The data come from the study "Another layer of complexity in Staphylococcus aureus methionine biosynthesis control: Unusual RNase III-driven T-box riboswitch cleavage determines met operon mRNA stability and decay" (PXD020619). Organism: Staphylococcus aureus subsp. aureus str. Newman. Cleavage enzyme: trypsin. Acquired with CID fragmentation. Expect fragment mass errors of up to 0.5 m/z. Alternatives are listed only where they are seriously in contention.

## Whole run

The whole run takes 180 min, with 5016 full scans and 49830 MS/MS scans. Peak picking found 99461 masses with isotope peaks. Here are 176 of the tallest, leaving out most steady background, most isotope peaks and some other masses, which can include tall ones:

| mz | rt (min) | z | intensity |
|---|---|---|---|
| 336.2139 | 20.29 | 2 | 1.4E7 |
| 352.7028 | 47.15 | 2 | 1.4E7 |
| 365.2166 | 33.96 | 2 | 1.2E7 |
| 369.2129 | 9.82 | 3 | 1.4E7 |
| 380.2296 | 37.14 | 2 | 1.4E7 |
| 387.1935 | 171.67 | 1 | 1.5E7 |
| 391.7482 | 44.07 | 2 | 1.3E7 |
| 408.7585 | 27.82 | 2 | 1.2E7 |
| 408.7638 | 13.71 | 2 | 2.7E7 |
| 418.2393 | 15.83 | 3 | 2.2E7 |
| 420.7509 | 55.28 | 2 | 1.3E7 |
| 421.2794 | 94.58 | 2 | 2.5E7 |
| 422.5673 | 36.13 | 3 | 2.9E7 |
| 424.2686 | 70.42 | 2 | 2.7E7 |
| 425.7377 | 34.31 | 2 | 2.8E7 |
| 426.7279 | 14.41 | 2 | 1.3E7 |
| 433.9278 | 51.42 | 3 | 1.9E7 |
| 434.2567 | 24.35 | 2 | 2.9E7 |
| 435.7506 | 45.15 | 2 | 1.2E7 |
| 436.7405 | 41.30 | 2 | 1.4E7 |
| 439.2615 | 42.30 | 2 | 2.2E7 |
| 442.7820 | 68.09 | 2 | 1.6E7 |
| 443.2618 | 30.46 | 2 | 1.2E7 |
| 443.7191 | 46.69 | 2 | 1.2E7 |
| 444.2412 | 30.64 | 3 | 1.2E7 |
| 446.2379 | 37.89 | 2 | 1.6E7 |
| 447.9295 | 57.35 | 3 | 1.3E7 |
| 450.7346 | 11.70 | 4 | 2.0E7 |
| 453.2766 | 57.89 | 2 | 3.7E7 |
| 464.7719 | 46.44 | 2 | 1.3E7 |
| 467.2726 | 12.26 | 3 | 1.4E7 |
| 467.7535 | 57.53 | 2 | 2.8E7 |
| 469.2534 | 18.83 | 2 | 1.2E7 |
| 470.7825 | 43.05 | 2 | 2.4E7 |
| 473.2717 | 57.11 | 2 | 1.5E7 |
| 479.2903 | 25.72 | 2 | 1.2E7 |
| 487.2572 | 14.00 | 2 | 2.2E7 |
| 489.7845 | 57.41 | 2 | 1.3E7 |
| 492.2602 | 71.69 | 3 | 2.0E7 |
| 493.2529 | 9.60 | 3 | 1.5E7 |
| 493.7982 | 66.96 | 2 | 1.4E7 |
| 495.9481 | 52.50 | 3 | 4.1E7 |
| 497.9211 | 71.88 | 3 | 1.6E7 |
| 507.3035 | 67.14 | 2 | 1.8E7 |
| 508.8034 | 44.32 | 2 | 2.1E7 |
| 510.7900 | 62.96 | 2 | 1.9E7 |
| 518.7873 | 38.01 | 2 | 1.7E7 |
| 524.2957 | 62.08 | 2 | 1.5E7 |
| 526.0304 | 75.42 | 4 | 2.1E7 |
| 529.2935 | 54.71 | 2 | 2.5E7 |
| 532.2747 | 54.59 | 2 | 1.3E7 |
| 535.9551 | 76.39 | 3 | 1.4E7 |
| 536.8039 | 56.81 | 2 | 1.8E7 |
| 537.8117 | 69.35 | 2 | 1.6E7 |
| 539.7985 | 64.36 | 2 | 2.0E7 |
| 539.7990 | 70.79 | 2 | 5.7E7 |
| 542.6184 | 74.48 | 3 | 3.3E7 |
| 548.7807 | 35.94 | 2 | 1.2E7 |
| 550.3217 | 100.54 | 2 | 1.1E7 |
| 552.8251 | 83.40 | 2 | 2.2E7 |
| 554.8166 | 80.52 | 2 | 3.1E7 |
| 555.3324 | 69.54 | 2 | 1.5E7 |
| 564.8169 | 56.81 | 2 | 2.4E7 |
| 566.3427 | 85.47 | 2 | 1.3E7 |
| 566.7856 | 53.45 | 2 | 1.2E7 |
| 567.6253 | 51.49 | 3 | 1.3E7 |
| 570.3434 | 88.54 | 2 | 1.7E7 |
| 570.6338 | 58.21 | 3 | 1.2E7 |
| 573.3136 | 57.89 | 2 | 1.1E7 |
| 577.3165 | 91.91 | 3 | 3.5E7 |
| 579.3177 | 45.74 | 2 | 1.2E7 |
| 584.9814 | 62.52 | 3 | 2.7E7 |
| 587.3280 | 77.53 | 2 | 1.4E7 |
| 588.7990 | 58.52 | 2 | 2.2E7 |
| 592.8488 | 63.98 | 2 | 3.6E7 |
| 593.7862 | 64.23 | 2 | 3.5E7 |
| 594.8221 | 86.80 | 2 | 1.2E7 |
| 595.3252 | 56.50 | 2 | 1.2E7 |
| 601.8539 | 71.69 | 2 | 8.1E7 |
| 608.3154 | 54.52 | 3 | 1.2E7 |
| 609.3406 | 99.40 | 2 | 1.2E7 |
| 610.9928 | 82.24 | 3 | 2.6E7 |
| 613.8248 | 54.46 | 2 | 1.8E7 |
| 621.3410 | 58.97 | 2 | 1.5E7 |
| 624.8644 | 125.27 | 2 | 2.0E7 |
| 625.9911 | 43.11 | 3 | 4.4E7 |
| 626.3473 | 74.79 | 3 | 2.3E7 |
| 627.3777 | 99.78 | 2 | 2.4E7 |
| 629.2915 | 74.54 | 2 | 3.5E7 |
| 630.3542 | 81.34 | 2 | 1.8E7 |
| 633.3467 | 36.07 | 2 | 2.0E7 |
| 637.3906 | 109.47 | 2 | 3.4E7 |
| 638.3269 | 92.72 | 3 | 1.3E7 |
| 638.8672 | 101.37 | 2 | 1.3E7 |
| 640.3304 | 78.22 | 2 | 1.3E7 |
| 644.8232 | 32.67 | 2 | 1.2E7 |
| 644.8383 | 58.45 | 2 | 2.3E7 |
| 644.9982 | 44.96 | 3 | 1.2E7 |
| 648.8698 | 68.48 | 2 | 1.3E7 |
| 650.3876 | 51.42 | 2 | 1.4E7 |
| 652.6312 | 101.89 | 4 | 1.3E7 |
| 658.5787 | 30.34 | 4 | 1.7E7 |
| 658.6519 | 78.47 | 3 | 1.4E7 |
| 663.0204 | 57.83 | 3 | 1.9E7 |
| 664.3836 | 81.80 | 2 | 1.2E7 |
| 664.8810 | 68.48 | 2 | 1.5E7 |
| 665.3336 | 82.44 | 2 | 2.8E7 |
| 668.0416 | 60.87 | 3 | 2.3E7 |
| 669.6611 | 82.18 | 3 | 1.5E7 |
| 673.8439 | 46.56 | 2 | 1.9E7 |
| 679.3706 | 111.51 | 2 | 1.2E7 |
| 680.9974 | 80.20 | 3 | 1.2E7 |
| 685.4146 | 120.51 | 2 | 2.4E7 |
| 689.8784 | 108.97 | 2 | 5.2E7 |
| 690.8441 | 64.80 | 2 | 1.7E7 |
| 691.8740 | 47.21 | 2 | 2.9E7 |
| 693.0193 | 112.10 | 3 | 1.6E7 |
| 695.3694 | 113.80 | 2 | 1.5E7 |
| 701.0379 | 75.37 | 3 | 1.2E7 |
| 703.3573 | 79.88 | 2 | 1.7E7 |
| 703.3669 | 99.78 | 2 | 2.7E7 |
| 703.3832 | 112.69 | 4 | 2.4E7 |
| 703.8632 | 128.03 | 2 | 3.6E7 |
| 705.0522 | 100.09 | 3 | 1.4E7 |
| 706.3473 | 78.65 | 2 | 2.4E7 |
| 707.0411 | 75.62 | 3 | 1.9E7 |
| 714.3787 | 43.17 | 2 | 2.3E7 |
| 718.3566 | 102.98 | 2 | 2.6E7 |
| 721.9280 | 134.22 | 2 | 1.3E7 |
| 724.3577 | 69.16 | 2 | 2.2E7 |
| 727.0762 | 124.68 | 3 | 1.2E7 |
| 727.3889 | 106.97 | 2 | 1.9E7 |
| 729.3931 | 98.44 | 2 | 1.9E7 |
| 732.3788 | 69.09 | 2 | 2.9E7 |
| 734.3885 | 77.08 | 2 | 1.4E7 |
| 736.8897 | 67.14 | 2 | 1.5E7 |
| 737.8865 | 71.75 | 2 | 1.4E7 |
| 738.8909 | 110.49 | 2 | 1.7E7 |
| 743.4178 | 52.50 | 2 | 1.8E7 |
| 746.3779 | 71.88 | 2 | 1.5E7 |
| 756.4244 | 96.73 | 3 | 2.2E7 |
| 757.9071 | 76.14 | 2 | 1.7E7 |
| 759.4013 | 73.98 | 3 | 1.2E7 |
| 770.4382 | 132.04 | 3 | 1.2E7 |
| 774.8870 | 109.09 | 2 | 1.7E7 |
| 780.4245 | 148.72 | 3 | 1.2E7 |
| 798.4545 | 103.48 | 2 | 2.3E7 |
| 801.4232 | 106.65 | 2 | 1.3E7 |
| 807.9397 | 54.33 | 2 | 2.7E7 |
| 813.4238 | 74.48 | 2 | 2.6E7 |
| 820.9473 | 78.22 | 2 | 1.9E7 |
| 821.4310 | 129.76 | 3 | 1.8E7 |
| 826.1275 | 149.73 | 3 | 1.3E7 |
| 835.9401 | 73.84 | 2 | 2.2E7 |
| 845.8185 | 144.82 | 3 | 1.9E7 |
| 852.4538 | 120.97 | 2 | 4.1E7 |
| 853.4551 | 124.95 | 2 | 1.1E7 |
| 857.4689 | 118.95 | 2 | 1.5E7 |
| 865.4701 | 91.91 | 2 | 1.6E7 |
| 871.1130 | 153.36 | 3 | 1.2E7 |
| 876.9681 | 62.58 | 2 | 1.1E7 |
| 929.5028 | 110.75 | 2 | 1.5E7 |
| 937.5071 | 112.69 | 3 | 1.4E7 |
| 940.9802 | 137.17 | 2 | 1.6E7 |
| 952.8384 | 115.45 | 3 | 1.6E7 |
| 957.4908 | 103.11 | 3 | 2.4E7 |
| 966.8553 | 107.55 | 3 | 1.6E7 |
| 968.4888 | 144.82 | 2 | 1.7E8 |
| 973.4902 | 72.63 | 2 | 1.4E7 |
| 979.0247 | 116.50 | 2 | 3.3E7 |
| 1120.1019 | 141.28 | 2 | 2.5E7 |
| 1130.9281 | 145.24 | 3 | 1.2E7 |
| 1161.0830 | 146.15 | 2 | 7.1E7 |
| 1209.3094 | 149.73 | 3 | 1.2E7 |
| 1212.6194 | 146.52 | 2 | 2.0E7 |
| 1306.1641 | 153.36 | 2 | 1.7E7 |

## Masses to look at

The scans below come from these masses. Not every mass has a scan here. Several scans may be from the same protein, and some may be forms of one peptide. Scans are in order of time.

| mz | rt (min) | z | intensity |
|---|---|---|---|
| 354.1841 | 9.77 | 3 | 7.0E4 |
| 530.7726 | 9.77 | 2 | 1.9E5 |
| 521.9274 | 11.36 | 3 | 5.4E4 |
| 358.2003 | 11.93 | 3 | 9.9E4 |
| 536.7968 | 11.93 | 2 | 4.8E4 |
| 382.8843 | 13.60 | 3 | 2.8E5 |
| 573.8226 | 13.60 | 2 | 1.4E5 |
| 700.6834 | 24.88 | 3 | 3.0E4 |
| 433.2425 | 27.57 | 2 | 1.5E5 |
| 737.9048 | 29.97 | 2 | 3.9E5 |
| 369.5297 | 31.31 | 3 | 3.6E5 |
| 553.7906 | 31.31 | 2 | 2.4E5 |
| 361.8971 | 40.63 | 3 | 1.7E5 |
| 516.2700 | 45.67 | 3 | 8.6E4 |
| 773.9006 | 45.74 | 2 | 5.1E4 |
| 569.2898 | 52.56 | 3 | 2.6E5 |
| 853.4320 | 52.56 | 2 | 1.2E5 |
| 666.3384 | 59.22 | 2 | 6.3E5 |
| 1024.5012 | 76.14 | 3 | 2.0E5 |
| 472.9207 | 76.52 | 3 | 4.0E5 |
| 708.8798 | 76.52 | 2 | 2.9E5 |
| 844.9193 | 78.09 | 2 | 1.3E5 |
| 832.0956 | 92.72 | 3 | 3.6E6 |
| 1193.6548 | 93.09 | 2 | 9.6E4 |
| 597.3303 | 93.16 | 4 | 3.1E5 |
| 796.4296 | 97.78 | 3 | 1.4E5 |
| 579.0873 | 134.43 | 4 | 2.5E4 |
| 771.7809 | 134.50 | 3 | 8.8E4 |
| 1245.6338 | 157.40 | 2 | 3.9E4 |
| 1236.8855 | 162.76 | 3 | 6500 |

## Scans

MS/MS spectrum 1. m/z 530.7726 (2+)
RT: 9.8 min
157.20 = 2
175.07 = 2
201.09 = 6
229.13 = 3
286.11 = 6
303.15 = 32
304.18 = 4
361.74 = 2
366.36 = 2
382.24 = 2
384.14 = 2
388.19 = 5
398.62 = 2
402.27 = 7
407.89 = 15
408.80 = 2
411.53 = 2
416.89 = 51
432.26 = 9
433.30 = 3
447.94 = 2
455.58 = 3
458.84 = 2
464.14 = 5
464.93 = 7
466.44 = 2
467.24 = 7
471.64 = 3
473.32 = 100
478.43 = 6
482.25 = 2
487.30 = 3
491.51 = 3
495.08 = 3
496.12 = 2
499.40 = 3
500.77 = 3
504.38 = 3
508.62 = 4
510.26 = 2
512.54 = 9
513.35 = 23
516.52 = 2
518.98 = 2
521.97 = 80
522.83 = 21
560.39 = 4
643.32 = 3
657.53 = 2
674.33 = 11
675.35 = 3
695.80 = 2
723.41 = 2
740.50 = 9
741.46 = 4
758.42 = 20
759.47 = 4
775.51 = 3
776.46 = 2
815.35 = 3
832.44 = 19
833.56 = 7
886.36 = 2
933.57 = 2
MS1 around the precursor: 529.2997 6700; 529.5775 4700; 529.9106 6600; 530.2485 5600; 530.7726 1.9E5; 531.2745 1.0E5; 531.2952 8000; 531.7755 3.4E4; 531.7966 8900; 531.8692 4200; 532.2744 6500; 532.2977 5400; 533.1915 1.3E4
Peak identities: 473.32 = y8++, 521.97 = prec-H2O++, 416.89 = y7++, 303.15 = y2, 758.42 = b7, 832.44 = y7, 407.89 = y7-H2O++, 674.33 = y5, 740.50 = b7-H2O, 432.26 = y3, 833.56 = y7 M+1, 286.11 = b3, 201.09 = a2, 388.19 = y6++, 560.39 = y4, 759.47 = b7 M+1, 433.30 = y3 M+1, 229.13 = b2, 675.35 = y5 M+1, 775.51 = y6, 815.35 = y7-NH3, 175.07 = y1
Best candidate: DLGTNKEQR, 99%
Protein: Chaperone protein DnaK (dnaK, A6QHC3)

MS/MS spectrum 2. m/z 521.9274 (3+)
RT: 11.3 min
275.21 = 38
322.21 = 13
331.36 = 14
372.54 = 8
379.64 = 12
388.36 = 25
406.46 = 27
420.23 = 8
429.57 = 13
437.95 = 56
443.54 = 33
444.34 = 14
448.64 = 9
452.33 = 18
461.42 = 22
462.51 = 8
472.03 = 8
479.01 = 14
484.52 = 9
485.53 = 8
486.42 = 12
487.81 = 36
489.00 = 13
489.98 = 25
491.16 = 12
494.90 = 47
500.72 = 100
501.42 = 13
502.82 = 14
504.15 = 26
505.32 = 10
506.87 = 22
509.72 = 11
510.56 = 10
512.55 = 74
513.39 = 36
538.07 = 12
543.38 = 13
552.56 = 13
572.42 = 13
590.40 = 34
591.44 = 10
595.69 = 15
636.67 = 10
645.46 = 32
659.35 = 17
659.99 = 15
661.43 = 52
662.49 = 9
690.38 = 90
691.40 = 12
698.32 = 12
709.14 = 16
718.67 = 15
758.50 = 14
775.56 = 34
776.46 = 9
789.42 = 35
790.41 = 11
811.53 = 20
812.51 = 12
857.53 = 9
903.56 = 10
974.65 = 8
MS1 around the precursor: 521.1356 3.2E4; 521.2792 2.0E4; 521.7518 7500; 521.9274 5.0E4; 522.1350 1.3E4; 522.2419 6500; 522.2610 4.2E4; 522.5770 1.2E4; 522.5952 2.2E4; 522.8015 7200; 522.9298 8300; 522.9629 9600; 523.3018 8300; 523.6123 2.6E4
Peak identities: 690.38 = b6, 437.95 = y8++, 661.43 = y6, 275.21 = y2, 487.81 = b9++, 789.42 = b7, 775.56 = y7, 590.40 = y5, 645.46 = b12++, 388.36 = y7++, 461.42 = y4, 452.33 = b8++, 659.35 = y12++, 709.14 = y13++, 595.69 = y11++, 331.36 = y6++, 543.38 = b10-H2O++ or b5-H2O, 552.56 = b10++, 691.40 = b6 M+1, 538.07 = y10++, 790.41 = b7 M+1, 591.44 = y5 M+1, 903.56 = b8, 857.53 = y8-NH3, 776.46 = y7 M+1, 662.49 = y6 M+1, 462.51 = y4 M+1, 974.65 = b9
Best candidate: M(ox)VKDAEVNAEADKK, 99%
Protein: Chaperone protein DnaK (dnaK, A6QHC3)

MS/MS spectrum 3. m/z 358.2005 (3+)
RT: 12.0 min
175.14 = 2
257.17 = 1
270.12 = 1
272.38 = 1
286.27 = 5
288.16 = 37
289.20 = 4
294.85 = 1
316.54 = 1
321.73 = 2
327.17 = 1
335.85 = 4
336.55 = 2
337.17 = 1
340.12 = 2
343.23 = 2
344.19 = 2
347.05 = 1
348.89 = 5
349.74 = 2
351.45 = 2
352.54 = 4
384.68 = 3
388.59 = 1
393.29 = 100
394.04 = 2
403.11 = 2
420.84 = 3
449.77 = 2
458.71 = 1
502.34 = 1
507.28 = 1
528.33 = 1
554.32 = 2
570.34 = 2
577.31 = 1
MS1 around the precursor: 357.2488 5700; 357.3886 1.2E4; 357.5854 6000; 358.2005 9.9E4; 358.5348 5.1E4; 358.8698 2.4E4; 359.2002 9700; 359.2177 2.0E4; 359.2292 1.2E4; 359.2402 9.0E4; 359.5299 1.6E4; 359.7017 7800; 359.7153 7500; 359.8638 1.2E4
Peak identities: 393.29 = b6++, 288.16 = y2, 286.27 = b4++, 335.85 = b5++
Best candidate: RREEVDLR, 99%
Protein: Chaperone protein DnaK (dnaK, A6QHC3)

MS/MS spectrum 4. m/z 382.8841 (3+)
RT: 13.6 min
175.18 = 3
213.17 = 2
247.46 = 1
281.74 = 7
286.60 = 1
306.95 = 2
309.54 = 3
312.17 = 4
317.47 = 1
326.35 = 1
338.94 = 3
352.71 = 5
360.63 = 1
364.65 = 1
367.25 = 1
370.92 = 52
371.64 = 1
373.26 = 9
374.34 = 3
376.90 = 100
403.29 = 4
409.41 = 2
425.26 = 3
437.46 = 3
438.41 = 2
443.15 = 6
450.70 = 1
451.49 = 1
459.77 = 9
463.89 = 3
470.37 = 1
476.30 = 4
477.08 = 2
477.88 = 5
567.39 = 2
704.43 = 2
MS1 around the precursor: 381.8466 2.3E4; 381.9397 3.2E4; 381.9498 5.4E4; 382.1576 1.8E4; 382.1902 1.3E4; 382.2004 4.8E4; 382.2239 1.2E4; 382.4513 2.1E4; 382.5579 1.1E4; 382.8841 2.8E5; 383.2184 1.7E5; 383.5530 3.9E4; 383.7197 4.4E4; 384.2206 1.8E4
Peak identities: 376.90 = prec-H2O+++, 459.77 = y7++, 281.74 = y4++, 477.88 = b8-H2O++, 352.71 = b6-H2O++, 403.29 = y6++, 312.17 = y2, 175.18 = y1, 425.26 = y3, 567.39 = b5-H2O, 704.43 = b6-H2O
Best candidate: EVLKDHLHR, 99%
Protein: Ribosomal RNA small subunit methyltransferase H (rsmH, A6QG79)

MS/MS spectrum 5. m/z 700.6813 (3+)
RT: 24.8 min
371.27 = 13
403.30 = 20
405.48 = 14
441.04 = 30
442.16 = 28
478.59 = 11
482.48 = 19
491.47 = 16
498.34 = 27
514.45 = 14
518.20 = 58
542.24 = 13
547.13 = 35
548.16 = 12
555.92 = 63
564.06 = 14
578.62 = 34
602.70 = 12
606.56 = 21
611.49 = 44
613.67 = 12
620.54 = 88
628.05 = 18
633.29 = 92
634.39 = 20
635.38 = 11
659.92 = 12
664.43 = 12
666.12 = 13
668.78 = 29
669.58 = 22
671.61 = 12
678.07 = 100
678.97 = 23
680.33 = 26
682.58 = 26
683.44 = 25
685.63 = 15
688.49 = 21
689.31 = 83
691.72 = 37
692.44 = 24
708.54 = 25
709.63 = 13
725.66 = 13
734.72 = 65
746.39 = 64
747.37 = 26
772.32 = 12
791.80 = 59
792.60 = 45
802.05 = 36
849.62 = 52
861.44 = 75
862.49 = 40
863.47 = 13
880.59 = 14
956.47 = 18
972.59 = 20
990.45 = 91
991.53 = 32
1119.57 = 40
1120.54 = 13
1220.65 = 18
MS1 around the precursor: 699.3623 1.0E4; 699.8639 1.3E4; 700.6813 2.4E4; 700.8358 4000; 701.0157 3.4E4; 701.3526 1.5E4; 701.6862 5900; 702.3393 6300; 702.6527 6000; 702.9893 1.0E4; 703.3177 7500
Peak identities: 678.07 = b12++, 633.29 = y5, 990.45 = y8, 620.54 = b11++, 861.44 = y7, 734.72 = b13++, 746.39 = y6, 555.92 = b10++, 791.80 = b14++, 518.20 = y4, 849.62 = b15++, 862.49 = y7 M+1, 1119.57 = y9, 802.05 = y14++, 991.53 = y8 M+1, 441.04 = b8++, 498.34 = b4, 747.37 = y6 M+1, 708.54 = b6, 403.30 = y3, 634.39 = y5 M+1, 482.48 = b9-H2O++, 1220.65 = y10, 491.47 = b9++, 405.48 = b7++, 880.59 = b8, 1120.54 = y9 M+1, 709.63 = b6 M+1
Best candidate: VNRKPITATEEDLDDNNR, 99%
Protein: Ribosomal RNA small subunit methyltransferase H (rsmH, A6QG79)

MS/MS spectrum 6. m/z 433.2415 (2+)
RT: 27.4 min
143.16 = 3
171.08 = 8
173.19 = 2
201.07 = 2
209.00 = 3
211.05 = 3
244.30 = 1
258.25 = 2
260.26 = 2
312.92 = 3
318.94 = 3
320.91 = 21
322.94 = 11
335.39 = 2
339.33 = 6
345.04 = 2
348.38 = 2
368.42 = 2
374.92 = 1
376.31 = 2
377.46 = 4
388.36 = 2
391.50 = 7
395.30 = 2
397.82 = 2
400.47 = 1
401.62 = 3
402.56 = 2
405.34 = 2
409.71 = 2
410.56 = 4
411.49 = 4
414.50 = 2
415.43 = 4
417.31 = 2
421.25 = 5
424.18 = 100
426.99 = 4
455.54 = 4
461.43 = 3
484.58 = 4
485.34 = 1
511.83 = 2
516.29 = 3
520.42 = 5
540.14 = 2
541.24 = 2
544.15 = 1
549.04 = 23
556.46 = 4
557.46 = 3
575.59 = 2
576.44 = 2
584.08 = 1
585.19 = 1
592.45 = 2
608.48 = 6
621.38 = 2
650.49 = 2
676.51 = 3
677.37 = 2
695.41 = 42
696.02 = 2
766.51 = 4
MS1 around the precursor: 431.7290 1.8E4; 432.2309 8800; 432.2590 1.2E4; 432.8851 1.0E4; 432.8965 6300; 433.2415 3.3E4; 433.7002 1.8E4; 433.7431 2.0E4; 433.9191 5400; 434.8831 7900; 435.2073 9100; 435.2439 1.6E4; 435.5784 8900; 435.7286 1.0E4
Peak identities: 424.18 = prec-H2O++, 695.41 = y6, 171.08 = b2, 608.48 = y5, 766.51 = y7, 143.16 = a2, 461.43 = y4
Best candidate: VASFSNIK, 90%
Protein: Phage cI-like repressor (NWMN_0994, A0A0H3K845)

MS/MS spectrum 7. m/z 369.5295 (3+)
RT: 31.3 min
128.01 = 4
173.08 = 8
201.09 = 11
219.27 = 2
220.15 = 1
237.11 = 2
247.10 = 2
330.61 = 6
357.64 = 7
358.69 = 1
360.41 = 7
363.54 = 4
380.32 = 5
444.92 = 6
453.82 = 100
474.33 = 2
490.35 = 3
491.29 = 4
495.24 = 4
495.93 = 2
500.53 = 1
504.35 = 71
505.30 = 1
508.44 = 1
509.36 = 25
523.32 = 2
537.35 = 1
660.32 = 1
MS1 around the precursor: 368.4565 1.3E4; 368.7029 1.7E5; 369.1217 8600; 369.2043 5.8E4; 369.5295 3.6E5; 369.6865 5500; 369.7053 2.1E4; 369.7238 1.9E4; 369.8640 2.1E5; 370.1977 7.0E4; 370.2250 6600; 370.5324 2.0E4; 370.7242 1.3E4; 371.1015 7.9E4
Peak identities: 453.82 = y7++, 504.35 = y8++, 201.09 = b2, 173.08 = a2, 444.92 = y7-H2O++, 380.32 = y6++, 495.24 = y8-H2O++, 363.54 = prec-H2O+++, 523.32 = y4, 660.32 = y5
Best candidate: VTFVHSNFR, 99%
Protein: Ribosomal RNA small subunit methyltransferase H (rsmH, A6QG79)

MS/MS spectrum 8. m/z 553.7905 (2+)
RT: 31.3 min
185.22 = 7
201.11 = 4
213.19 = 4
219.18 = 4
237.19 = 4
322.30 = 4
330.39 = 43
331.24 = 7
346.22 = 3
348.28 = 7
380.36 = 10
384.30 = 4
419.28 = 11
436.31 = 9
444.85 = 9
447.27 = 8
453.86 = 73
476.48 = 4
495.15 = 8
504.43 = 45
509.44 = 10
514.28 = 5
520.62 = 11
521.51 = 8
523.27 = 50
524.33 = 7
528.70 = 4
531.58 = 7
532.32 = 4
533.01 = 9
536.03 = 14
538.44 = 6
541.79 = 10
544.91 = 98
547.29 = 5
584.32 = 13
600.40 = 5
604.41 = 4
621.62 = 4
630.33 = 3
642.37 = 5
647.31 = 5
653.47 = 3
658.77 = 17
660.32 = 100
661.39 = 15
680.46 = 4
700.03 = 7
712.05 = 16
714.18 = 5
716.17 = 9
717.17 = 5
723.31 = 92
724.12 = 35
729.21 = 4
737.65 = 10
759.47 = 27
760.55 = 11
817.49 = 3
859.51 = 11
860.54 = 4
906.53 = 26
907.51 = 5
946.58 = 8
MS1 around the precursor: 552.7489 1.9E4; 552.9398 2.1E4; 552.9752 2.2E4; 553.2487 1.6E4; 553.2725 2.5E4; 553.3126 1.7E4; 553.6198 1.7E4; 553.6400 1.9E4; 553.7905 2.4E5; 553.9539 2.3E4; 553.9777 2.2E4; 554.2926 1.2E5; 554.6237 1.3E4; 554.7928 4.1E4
Same neutral mass as scan 7, at another charge and at about the same time. Shared peaks include that scan's b2, y4, y5, y6++, y7++ and y8++.
Peak identities: 660.32 = y5, 544.91 = prec-H2O++, 453.86 = y7++, 523.27 = y4, 504.43 = y8++, 759.47 = y6, 906.53 = y7, 661.39 = y5 M+1, 584.32 = b5, 419.28 = a4 or y3-NH3, 760.55 = y6 M+1, 380.36 = y6++, 436.31 = y3, 444.85 = y7-H2O++, 447.27 = b4, 348.28 = b3, 524.33 = y4 M+1, 907.51 = y7 M+1, 642.37 = y5-H2O, 201.11 = b2
Best candidate: VTFVHSNFR, 99%
Protein: Ribosomal RNA small subunit methyltransferase H (rsmH, A6QG79)

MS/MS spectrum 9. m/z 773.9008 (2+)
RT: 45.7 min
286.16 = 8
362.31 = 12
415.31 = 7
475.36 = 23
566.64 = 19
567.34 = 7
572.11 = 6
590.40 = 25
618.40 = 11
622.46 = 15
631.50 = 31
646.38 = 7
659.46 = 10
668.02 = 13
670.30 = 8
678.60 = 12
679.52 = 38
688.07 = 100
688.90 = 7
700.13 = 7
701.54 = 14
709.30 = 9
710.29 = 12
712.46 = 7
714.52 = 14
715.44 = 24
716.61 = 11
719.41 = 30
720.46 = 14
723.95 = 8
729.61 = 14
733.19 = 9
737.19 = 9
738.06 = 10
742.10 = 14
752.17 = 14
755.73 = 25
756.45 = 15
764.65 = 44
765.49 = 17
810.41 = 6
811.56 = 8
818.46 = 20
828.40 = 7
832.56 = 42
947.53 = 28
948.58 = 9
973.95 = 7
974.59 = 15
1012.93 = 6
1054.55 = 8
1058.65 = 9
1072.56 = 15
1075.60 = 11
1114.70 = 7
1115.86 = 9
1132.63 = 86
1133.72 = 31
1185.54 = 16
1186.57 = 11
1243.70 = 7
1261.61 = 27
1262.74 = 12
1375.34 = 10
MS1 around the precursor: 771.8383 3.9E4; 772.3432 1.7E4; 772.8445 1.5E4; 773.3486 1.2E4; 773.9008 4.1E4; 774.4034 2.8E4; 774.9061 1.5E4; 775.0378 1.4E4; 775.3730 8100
Peak identities: 688.07 = y12++, 1132.63 = y10, 764.65 = prec-H2O++, 832.56 = y7, 631.50 = y11++, 1133.72 = y10 M+1, 719.41 = y6, 947.53 = y8, 1261.61 = y11, 590.40 = y5, 715.44 = b7, 475.36 = y4, 1185.54 = b11, 622.46 = y11-H2O++, 1072.56 = b10, 714.52 = y13-H2O++, 720.46 = y6 M+1, 1262.74 = y11 M+1, 362.31 = y3, 1186.57 = b11 M+1, 716.61 = b7 M+1, 1075.60 = y9, 948.58 = y8 M+1, 1054.55 = b10-H2O, 286.16 = b3, 828.40 = b8, 1114.70 = y10-H2O, 415.31 = b4, 1243.70 = y11-H2O, 810.41 = b8-H2O
Best candidate: TALEGQDIEDIKSK, 99%
Protein: Chaperone protein DnaK (dnaK, A6QHC3)

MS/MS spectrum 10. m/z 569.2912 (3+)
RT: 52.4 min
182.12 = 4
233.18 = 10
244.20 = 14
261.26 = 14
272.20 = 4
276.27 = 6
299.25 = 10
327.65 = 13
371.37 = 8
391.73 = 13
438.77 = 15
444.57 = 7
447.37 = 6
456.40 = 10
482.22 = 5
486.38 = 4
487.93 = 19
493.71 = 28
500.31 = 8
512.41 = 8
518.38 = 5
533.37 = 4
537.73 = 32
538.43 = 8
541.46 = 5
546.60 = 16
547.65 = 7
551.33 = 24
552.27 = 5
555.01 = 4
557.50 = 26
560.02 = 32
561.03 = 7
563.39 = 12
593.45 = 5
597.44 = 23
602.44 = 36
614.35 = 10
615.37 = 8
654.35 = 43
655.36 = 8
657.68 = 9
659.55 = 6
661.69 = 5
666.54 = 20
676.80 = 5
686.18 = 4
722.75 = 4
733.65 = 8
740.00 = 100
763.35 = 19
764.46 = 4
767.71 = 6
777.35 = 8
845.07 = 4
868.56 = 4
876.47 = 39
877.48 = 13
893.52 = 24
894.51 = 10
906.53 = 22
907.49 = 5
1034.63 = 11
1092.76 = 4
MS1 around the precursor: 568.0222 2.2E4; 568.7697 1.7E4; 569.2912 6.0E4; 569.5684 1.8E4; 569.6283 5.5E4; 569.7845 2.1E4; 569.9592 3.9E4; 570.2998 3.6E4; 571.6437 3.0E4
Peak identities: 740.00 = y12++, 654.35 = y6, 602.44 = y10++, 537.73 = y9++, 493.71 = y12+++, 893.52 = y8-H2O, 597.44 = y5, 666.54 = y11++, 391.73 = y7++, 327.65 = y6++, 563.39 = prec-H2O+++, 299.25 = y5++, 614.35 = b5-H2O, 456.40 = y8++, 894.51 = y8-H2O M+1, 655.36 = y6 M+1, 777.35 = b6-H2O, 371.37 = y3, 500.31 = y4, 447.37 = y8-H2O++, 482.22 = y4-H2O, 272.20 = y2
Best candidate: QVFQEYEKGPEVPR, 99%
Protein: Ribosomal RNA small subunit methyltransferase H (rsmH, A6QG79)

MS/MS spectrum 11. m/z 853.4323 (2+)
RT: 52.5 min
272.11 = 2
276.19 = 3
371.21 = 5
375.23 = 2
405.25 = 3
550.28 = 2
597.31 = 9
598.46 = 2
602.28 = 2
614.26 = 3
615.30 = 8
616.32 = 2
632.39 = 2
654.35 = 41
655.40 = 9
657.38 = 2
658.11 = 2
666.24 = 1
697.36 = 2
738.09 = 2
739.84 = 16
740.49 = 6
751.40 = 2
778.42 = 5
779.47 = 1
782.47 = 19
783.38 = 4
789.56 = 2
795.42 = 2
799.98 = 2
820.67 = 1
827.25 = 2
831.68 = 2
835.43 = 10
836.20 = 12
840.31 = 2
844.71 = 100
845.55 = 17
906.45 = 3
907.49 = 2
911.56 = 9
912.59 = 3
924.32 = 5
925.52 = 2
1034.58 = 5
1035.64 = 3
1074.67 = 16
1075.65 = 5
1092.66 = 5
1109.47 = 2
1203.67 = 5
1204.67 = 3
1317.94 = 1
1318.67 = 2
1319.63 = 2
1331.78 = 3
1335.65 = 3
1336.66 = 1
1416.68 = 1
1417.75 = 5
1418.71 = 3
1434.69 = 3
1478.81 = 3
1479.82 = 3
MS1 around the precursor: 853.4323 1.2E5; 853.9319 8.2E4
Same neutral mass as scan 10, in a different charge state and at about the same time. The peaks in common include that scan's y2, y3, y5, y6 and y12++.
Peak identities: 844.71 = prec-H2O++, 654.35 = y6, 782.47 = y7, 739.84 = y12++, 1074.67 = y9, 655.40 = y6 M+1, 597.31 = y5, 911.56 = y8, 615.30 = b5-NH3, 1417.75 = b12-NH3, 371.21 = y3, 1092.66 = b9-NH3, 778.42 = b6-NH3, 924.32 = b7, 1034.58 = b8-H2O, 1203.67 = y10, 1075.65 = y9 M+1, 783.38 = y7 M+1, 1478.81 = y12, 1335.65 = b11, 906.45 = b7-H2O, 1434.69 = b12, 1479.82 = y12 M+1, 912.59 = y8 M+1, 1331.78 = y11, 1204.67 = y10 M+1, 614.26 = b5-H2O, 1418.71 = b12-NH3 M+1, 272.11 = y2, 657.38 = y11-H2O++, 1109.47 = b9, 598.46 = y5 M+1, 795.42 = b6, 375.23 = b3, 616.32 = b5-NH3 M+1, 1416.68 = b12-H2O, 1336.66 = b11 M+1, 779.47 = b6-NH3 M+1
Best candidate: QVFQEYEKGPEVPR, 99%
Protein: Ribosomal RNA small subunit methyltransferase H (rsmH, A6QG79)

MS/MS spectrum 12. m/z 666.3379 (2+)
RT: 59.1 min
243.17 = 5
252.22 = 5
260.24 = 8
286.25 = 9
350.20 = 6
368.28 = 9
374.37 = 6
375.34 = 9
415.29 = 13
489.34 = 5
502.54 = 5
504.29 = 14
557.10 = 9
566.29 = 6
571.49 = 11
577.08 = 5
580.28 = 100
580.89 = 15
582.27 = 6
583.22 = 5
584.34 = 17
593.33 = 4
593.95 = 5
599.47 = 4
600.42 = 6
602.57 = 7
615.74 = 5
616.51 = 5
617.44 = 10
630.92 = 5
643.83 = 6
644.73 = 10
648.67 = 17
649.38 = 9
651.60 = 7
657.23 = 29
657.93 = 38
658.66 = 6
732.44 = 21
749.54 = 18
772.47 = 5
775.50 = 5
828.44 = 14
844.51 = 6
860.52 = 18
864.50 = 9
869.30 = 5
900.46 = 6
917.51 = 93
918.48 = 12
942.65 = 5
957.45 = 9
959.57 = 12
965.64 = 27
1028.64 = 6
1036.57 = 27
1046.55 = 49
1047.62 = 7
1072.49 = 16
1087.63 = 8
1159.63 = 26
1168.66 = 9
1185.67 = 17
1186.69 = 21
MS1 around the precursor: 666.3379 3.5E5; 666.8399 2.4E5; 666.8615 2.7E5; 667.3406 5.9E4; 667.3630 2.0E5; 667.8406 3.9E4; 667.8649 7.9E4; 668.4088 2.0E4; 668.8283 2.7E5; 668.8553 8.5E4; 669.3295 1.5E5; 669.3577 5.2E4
Against scan 9, the neutral mass is about 215.13 Da lighter. Shared peaks include that scan's b3, b4, b8, b10 and b11. Moved by the same mass: scan 9's y4 to 260.24 (y2 here), y5 to 375.34 (y3 here), y6 to 504.29 (y4 here), y7 to 617.44 (y5 here), y8 to 732.44 (y6 here).
Peak identities: 580.28 = y10++, 917.51 = y8, 1046.55 = y9, 657.23 = prec-H2O++, 1159.63 = y10, 732.44 = y6, 860.52 = y7, 1185.67 = b11, 1072.49 = b10, 828.44 = b8, 504.29 = y4, 415.29 = b4, 918.48 = y8 M+1, 571.49 = y10-H2O++, 617.44 = y5, 375.34 = y3, 286.25 = b3, 957.45 = b9, 1168.66 = b11-NH3, 260.24 = y2, 1047.62 = y9 M+1, 582.27 = b6-H2O, 900.46 = y8-NH3, 1028.64 = y9-H2O, 243.17 = y2-NH3, 599.47 = y5-H2O
Best candidate: TALEGQDIEDIK, 99%
Protein: Chaperone protein DnaK (dnaK, A6QHC3)

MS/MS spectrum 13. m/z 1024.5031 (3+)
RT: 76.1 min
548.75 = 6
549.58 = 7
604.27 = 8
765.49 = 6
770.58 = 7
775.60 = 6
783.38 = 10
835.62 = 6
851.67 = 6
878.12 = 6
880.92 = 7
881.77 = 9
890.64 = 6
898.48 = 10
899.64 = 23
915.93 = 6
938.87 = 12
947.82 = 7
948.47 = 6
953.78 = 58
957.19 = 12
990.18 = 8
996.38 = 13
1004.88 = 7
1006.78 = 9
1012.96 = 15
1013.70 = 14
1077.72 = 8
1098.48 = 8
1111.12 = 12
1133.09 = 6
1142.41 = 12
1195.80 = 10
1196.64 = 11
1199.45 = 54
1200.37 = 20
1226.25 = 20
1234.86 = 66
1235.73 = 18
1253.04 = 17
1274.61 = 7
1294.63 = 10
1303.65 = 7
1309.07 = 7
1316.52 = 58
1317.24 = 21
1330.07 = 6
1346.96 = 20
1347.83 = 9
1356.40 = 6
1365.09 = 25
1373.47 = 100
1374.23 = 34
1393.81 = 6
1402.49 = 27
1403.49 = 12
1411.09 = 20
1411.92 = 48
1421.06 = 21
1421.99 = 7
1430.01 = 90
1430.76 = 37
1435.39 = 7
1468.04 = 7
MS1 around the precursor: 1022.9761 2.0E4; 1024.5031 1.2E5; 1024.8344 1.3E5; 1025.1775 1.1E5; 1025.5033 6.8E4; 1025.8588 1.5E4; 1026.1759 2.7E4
Peak identities: 1373.47 = y23++, 1430.01 = y24++, 1234.86 = y21++, 1316.52 = y22++, 953.78 = y24+++, 1199.45 = y10 or y20++, 899.64 = y15++, 1013.70 = y17++, 957.19 = y16++, 1142.41 = y19++ or b10-NH3, 898.48 = y7, 783.38 = y6, 1098.48 = y9, 1077.72 = y18++, 604.27 = b5, 1274.61 = b11, 1133.09 = y19-H2O++, 765.49 = y6-H2O, 915.93 = y23+++
Best candidate: NVLNYANEQLDEQNKVTSIDEYKESK, 99%
Protein: Phage cI-like repressor (NWMN_0994, A0A0H3K845)

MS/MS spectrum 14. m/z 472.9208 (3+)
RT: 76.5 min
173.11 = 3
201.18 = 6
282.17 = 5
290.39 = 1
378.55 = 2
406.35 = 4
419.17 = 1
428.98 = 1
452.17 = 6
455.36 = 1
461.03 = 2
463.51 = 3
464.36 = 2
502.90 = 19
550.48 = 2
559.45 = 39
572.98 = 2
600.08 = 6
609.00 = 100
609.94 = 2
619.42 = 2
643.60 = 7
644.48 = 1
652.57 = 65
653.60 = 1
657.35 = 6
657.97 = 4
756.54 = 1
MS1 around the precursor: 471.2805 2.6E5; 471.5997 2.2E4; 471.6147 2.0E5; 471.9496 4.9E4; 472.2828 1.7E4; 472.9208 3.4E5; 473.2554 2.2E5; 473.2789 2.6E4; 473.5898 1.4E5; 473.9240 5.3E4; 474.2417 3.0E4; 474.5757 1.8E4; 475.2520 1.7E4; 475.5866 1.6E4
Peak identities: 609.00 = y10++, 652.57 = y11++, 559.45 = y9++, 502.90 = y8++, 201.18 = b2, 452.17 = y7++, 600.08 = y10-H2O++, 282.17 = b3-H2O, 406.35 = y10+++, 173.11 = a2, 550.48 = y9-H2O++
Best candidate: ISVITFHSLEDR, 99%
Protein: Ribosomal RNA small subunit methyltransferase H (rsmH, A6QG79)

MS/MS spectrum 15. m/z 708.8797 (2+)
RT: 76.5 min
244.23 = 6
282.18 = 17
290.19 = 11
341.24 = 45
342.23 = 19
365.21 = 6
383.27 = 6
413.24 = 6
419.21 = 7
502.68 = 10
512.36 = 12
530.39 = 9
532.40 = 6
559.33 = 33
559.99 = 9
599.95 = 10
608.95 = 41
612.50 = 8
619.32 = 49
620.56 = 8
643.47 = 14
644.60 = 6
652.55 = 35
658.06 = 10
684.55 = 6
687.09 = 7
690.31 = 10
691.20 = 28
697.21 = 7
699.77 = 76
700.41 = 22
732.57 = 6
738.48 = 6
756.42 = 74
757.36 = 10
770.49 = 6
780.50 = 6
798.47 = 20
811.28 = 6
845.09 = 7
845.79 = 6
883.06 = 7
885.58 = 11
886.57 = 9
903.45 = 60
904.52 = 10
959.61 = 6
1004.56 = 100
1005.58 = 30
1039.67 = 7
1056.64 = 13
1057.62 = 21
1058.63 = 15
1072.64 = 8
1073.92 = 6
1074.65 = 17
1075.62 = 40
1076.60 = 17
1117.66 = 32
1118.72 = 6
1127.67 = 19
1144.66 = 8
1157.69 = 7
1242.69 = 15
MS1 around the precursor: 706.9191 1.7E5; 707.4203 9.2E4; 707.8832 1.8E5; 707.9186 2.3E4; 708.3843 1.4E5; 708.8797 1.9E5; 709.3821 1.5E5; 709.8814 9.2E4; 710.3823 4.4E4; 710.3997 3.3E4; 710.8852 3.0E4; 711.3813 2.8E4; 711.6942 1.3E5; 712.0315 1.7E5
The same neutral mass as scan 14, in a different charge state and at about the same time. Recurring here: that scan's y9++, y10++ and y11++.
Peak identities: 1004.56 = y8, 699.77 = prec-H2O++, 756.42 = y6, 903.45 = y7, 619.32 = y5, 608.95 = y10++, 652.55 = y11++, 559.33 = y9++, 1117.66 = y9, 1005.58 = y8 M+1, 798.47 = b7, 1127.67 = b10, 282.18 = b3-H2O, 1242.69 = b11, 643.47 = b6-H2O, 290.19 = y2, 885.58 = b8, 904.52 = y7 M+1, 599.95 = y10-H2O++, 757.36 = y6 M+1, 419.21 = y3, 644.60 = b6-H2O M+1, 1118.72 = y9 M+1, 738.48 = y6-H2O, 770.49 = a7, 532.40 = y4, 780.50 = b7-H2O, 413.24 = b4
Best candidate: ISVITFHSLEDR, 99%
Protein: Ribosomal RNA small subunit methyltransferase H (rsmH, A6QG79)

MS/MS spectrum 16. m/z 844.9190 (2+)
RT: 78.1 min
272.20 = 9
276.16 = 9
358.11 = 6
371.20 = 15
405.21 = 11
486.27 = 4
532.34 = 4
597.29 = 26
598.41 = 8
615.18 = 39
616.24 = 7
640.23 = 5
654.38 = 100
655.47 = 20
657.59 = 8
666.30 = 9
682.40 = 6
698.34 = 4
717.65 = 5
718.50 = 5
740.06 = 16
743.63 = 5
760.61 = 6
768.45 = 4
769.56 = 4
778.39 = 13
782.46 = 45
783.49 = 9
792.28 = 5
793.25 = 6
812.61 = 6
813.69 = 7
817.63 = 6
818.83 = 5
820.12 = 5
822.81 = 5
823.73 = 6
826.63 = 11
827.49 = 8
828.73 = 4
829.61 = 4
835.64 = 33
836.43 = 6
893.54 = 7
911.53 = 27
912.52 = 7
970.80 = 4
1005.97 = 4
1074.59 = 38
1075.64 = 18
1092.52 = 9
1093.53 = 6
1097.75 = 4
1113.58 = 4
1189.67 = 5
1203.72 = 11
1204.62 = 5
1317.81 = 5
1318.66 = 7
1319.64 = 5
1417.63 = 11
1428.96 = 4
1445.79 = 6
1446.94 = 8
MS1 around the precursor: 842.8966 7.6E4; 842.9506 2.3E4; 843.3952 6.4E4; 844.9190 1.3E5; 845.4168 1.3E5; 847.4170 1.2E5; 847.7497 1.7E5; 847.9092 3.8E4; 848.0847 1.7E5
Relative to scan 11, this peptide measures about 17.03 Da lighter. Recurring here: scan 11's y2, y3, y6, y7, y8, y9, y10 and y12++. Moved by the same mass: that scan's b3 to 358.11, b6 to 778.39, b9 to 1092.52, b11 to 1318.66, b12 to 1417.63.
Peak identities: 654.38 = y6, 782.46 = y7, 615.18 = b5, 1074.59 = y9, 835.64 = prec-H2O++, 911.53 = y8, 597.29 = b5-H2O or y5, 655.47 = y6 M+1, 1075.64 = y9 M+1, 740.06 = y12++, 371.20 = y3, 778.39 = b6, 1203.72 = y10, 1417.63 = b12, 1092.52 = b9, 666.30 = y11++, 783.49 = y7 M+1, 272.20 = y2, 616.24 = b5 M+1, 1318.66 = b11, 893.54 = y8-H2O, 912.52 = y8 M+1, 1093.53 = b9 M+1, 358.11 = b3, 1189.67 = b10, 1204.62 = y10 M+1, 1319.64 = b11 M+1, 486.27 = b4
Best candidate: (pyro)-QVFQEYEKGPEVPR, 99%
Protein: Ribosomal RNA small subunit methyltransferase H (rsmH, A6QG79)

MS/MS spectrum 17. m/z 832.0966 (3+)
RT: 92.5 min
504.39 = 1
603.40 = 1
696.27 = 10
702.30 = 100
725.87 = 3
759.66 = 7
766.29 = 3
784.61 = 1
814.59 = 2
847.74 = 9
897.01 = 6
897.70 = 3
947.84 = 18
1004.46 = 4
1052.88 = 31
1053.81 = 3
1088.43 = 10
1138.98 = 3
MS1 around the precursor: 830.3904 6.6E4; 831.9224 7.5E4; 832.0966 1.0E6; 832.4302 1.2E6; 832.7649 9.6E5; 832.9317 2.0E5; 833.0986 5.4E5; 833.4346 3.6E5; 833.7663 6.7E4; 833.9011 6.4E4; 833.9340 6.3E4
Peak identities: -
Best candidate: none found

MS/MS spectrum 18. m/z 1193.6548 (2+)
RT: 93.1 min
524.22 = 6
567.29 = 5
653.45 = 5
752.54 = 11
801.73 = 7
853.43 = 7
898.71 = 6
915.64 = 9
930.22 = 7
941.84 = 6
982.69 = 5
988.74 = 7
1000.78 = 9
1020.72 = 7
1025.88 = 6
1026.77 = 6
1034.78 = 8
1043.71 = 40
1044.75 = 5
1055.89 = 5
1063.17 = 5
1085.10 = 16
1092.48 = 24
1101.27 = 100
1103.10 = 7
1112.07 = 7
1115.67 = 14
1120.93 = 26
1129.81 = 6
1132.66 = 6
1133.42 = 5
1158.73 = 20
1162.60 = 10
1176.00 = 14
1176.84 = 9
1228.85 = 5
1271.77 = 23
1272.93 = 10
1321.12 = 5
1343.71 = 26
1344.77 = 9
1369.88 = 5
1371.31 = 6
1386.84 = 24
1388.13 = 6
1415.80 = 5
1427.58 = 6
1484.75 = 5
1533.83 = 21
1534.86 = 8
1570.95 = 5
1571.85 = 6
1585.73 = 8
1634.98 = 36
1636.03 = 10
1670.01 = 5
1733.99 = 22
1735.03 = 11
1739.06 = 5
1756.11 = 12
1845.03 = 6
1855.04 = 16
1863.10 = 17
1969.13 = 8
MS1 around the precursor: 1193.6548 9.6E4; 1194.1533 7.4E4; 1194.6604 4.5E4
Peak identities: 1101.27 = y20++, 1043.71 = y10, 1634.98 = y15, 1343.71 = b12, 1120.93 = b21++, 1386.84 = y13, 1271.77 = y12, 1733.99 = y16, 1533.83 = y14, 1158.73 = y11, 1863.10 = y17, 1855.04 = b17, 1085.10 = b20++, 1115.67 = b10, 1756.11 = b16, 1735.03 = y16 M+1, 752.54 = b7, 1636.03 = y15 M+1, 1272.93 = y12 M+1, 1000.78 = b9, 1344.77 = b12 M+1, 915.64 = y9, 1534.86 = y14 M+1, 1969.13 = b18, 1034.78 = b19++, 988.74 = y18++, 853.43 = b8, 801.73 = y8, 1026.77 = y10-NH3, 1845.03 = y17-H2O, 898.71 = y9-NH3, 653.45 = b6, 1369.88 = y13-NH3, 1044.75 = y10 M+1, 1739.06 = b16-NH3, 982.69 = b9-H2O, 1228.85 = b11
Best candidate: GKPQIEVTFDIDKNGIVNVTAK, 99%
Protein: Chaperone protein DnaK (dnaK, A6QHC3)

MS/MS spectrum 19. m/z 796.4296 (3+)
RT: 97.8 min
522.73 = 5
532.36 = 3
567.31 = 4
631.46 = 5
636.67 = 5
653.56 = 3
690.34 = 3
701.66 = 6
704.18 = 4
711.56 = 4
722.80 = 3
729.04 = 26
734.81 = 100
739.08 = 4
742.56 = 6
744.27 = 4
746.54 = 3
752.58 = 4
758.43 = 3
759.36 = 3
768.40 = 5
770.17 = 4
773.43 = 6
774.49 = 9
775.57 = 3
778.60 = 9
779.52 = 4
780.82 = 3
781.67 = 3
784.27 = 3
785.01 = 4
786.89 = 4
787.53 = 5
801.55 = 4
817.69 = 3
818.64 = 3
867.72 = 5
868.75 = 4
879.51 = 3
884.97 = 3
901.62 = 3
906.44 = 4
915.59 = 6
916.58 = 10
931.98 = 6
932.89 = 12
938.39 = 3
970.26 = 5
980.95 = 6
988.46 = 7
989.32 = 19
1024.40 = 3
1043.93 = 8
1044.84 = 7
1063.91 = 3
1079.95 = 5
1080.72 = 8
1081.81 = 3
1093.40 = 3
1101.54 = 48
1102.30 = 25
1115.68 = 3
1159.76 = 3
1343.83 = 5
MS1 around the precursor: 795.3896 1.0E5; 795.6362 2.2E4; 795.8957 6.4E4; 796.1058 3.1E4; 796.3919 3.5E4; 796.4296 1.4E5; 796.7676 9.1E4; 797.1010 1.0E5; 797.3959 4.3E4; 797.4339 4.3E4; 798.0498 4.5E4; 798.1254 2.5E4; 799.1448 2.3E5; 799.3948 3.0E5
Relative to scan 18, this peptide measures about 0.97 Da heavier. The peaks in common include scan 18's b6, b7, b10, b12, y8 and y20++.
Peak identities: 734.81 = y20+++, 1101.54 = y20++, 729.04 = y20-H2O+++, 989.32 = y18++, 932.89 = y17++, 916.58 = y9, 631.46 = y6, 1343.83 = b12, 752.58 = b7, 801.55 = y8, 1115.68 = b10, 818.64 = y15++, 653.56 = b6, 1159.76 = y11, 532.36 = y5
Best candidate: GKPQIEVTFDIDKN(deam)GIVNVTAK, 98%
Protein: Chaperone protein DnaK (dnaK, A6QHC3)

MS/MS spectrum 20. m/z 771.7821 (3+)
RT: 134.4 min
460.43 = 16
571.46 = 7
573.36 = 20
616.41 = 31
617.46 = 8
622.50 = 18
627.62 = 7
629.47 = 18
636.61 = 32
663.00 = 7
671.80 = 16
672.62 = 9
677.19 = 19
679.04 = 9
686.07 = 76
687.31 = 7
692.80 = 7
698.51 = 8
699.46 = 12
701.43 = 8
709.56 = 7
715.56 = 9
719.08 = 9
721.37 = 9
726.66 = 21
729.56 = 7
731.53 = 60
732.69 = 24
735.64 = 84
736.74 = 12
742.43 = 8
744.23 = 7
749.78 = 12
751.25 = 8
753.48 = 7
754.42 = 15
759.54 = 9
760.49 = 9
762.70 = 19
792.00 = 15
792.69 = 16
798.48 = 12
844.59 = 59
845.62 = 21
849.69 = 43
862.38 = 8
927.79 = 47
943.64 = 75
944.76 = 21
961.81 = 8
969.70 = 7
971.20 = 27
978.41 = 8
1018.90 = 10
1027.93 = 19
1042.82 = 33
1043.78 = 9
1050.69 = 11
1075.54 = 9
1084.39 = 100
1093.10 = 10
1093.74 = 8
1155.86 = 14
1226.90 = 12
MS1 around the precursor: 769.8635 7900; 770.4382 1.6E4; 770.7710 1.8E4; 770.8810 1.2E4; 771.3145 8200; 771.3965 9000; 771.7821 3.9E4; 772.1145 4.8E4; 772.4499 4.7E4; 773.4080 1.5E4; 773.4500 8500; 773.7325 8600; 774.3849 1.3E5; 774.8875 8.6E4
Peak identities: 1084.39 = b21++, 735.64 = b14++, 686.07 = b13++, 943.64 = y9, 731.53 = y7, 844.59 = y8, 927.79 = y18++ or b18++, 849.69 = b16++, 1042.82 = y10, 636.61 = b12++, 616.41 = y6, 971.20 = y19++ or b19++, 732.69 = y7 M+1, 726.66 = b14-H2O++, 845.62 = y8 M+1, 944.76 = y9 M+1, 573.36 = b5, 1027.93 = b20++, 677.19 = b13-H2O++, 460.43 = y4, 792.00 = b15++, 1155.86 = y11, 749.78 = y15++, 798.48 = b7-H2O, 1226.90 = y12, 1093.10 = y21++, 1043.78 = y10 M+1, 721.37 = y14++, 617.46 = y6 M+1, 701.43 = b6, 627.62 = b12-H2O++
Best candidate: KEDSIKDGTIALVVLDGVSLIK, 99%
Protein: Phage cI-like repressor (NWMN_0994, A0A0H3K845)

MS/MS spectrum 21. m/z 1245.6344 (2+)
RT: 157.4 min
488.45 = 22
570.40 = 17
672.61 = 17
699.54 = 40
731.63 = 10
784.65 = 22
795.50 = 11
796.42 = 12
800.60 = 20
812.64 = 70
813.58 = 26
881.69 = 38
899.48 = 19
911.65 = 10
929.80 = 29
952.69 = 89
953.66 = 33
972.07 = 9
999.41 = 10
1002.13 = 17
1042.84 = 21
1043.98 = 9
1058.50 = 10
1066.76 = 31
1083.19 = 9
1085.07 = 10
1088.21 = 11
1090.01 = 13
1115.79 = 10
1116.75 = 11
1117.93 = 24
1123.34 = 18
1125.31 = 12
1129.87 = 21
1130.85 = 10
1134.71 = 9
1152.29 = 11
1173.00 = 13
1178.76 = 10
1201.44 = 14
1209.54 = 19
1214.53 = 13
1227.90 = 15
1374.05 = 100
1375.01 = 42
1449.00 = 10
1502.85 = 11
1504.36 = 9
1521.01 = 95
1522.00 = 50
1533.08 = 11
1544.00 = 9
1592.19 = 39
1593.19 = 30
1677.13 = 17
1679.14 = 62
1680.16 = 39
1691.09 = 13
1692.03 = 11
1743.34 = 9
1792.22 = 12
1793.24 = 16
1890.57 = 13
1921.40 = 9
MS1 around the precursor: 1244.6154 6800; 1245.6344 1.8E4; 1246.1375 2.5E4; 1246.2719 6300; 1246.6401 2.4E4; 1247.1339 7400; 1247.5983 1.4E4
Peak identities: 1374.05 = y12, 1521.01 = y13, 952.69 = b9-H2O, 812.64 = b7, 1679.14 = y15, 1522.00 = y13 M+1, 1375.01 = y12 M+1, 699.54 = b6, 1680.16 = y15 M+1, 1592.19 = y14, 881.69 = b8-H2O, 953.66 = b9-H2O M+1, 1593.19 = y14 M+1, 929.80 = y8, 813.58 = b7 M+1, 1117.93 = b10, 784.65 = a7, 488.45 = y4, 1042.84 = y9, 1129.87 = y10, 800.60 = y7, 899.48 = b8, 672.61 = y6, 570.40 = b5, 1793.24 = y16 M+1, 1227.90 = y11-NH3, 1691.09 = b15, 1792.22 = y16, 1125.31 = y20++, 1692.03 = b15 M+1, 795.50 = b7-NH3, 911.65 = y8-H2O, 1449.00 = b13, 1130.85 = y10 M+1, 1544.00 = b14-H2O, 1921.40 = y17, 1043.98 = y9 M+1
Best candidate: (cam)-IAVNDELSAFEDSIEQAIELVK, 65%
Protein: Ribosomal RNA small subunit methyltransferase H (rsmH, A6QG79), if the peptide is right

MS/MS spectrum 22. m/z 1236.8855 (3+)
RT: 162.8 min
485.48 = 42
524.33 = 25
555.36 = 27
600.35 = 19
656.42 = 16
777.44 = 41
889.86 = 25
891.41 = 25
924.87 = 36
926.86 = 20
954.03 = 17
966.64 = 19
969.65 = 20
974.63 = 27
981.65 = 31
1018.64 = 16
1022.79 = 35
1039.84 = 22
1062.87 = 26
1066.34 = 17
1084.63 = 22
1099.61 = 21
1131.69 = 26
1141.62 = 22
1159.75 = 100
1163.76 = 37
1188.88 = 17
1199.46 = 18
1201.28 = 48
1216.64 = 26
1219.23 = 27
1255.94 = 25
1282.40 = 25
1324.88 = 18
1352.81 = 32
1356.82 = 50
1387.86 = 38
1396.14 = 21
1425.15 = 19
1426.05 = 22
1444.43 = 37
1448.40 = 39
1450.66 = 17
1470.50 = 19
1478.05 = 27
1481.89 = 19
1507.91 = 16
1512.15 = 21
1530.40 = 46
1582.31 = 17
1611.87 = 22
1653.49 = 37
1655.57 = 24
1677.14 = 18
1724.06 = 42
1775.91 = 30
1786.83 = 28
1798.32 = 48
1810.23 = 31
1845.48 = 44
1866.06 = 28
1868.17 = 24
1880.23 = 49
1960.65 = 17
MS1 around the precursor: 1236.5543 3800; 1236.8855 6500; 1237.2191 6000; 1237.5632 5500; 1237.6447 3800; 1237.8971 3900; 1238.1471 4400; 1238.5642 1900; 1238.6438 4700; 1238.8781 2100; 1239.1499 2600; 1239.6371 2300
Peak identities: -
Best candidate: no confident match

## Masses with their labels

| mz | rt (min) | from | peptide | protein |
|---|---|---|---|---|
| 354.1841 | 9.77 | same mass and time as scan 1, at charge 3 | DLGTNKEQR | dnaK |
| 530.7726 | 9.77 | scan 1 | DLGTNKEQR | dnaK |
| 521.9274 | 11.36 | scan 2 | M(ox)VKDAEVNAEADKK | dnaK |
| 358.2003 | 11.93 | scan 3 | RREEVDLR | dnaK |
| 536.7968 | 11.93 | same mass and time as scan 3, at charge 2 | RREEVDLR | dnaK |
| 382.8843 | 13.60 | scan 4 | EVLKDHLHR | rsmH |
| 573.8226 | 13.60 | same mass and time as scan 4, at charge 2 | EVLKDHLHR | rsmH |
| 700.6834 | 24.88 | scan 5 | VNRKPITATEEDLDDNNR | rsmH |
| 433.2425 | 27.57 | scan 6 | VASFSNIK | Phage cI-like repressor (A0A0H3K845) |
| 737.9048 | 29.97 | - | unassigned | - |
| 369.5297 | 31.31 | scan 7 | VTFVHSNFR | rsmH |
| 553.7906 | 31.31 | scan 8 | VTFVHSNFR | rsmH |
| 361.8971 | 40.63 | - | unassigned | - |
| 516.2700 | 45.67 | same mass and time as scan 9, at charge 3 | TALEGQDIEDIKSK | dnaK |
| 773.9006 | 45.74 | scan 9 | TALEGQDIEDIKSK | dnaK |
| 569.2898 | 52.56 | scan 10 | QVFQEYEKGPEVPR | rsmH |
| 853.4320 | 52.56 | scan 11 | QVFQEYEKGPEVPR | rsmH |
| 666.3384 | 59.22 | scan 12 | TALEGQDIEDIK | dnaK |
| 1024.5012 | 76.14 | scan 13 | NVLNYANEQLDEQNKVTSIDEYKESK | Phage cI-like repressor (A0A0H3K845) |
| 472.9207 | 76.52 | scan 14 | ISVITFHSLEDR | rsmH |
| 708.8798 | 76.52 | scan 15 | ISVITFHSLEDR | rsmH |
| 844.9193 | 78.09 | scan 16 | (pyro)-QVFQEYEKGPEVPR | rsmH |
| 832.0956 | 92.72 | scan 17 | unassigned | - |
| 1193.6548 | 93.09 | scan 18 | GKPQIEVTFDIDKNGIVNVTAK | dnaK |
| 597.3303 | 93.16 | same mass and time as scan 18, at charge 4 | GKPQIEVTFDIDKNGIVNVTAK | dnaK |
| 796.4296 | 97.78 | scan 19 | GKPQIEVTFDIDKN(deam)GIVNVTAK | dnaK |
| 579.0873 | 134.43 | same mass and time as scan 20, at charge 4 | KEDSIKDGTIALVVLDGVSLIK | Phage cI-like repressor (A0A0H3K845) |
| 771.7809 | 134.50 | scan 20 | KEDSIKDGTIALVVLDGVSLIK | Phage cI-like repressor (A0A0H3K845) |
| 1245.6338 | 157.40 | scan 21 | (cam)-IAVNDELSAFEDSIEQAIELVK (uncertain) | rsmH, if the peptide is right |
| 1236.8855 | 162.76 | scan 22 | unassigned | - |

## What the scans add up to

- Scans 1, 2, 3, 9, 12, 18 and 19: 6 peptides of Chaperone protein DnaK (dnaK, A6QHC3). These scans cover residues 438-468, 485-506 and 544-557 of its 610 residues.
- Scans 4, 5, 7, 8, 10, 11, 14, 15 and 16: 5 peptides of Ribosomal RNA small subunit methyltransferase H (rsmH, A6QG79). These scans cover residues 63-80, 237-248, 252-265 and 281-298 of its 311 residues. Scan 21 may belong here too.
- Scans 6, 13 and 20: 3 peptides of Phage cI-like repressor (NWMN_0994, A0A0H3K845). These scans cover residues 93-118, 181-202 and 225-232 of its 239 residues.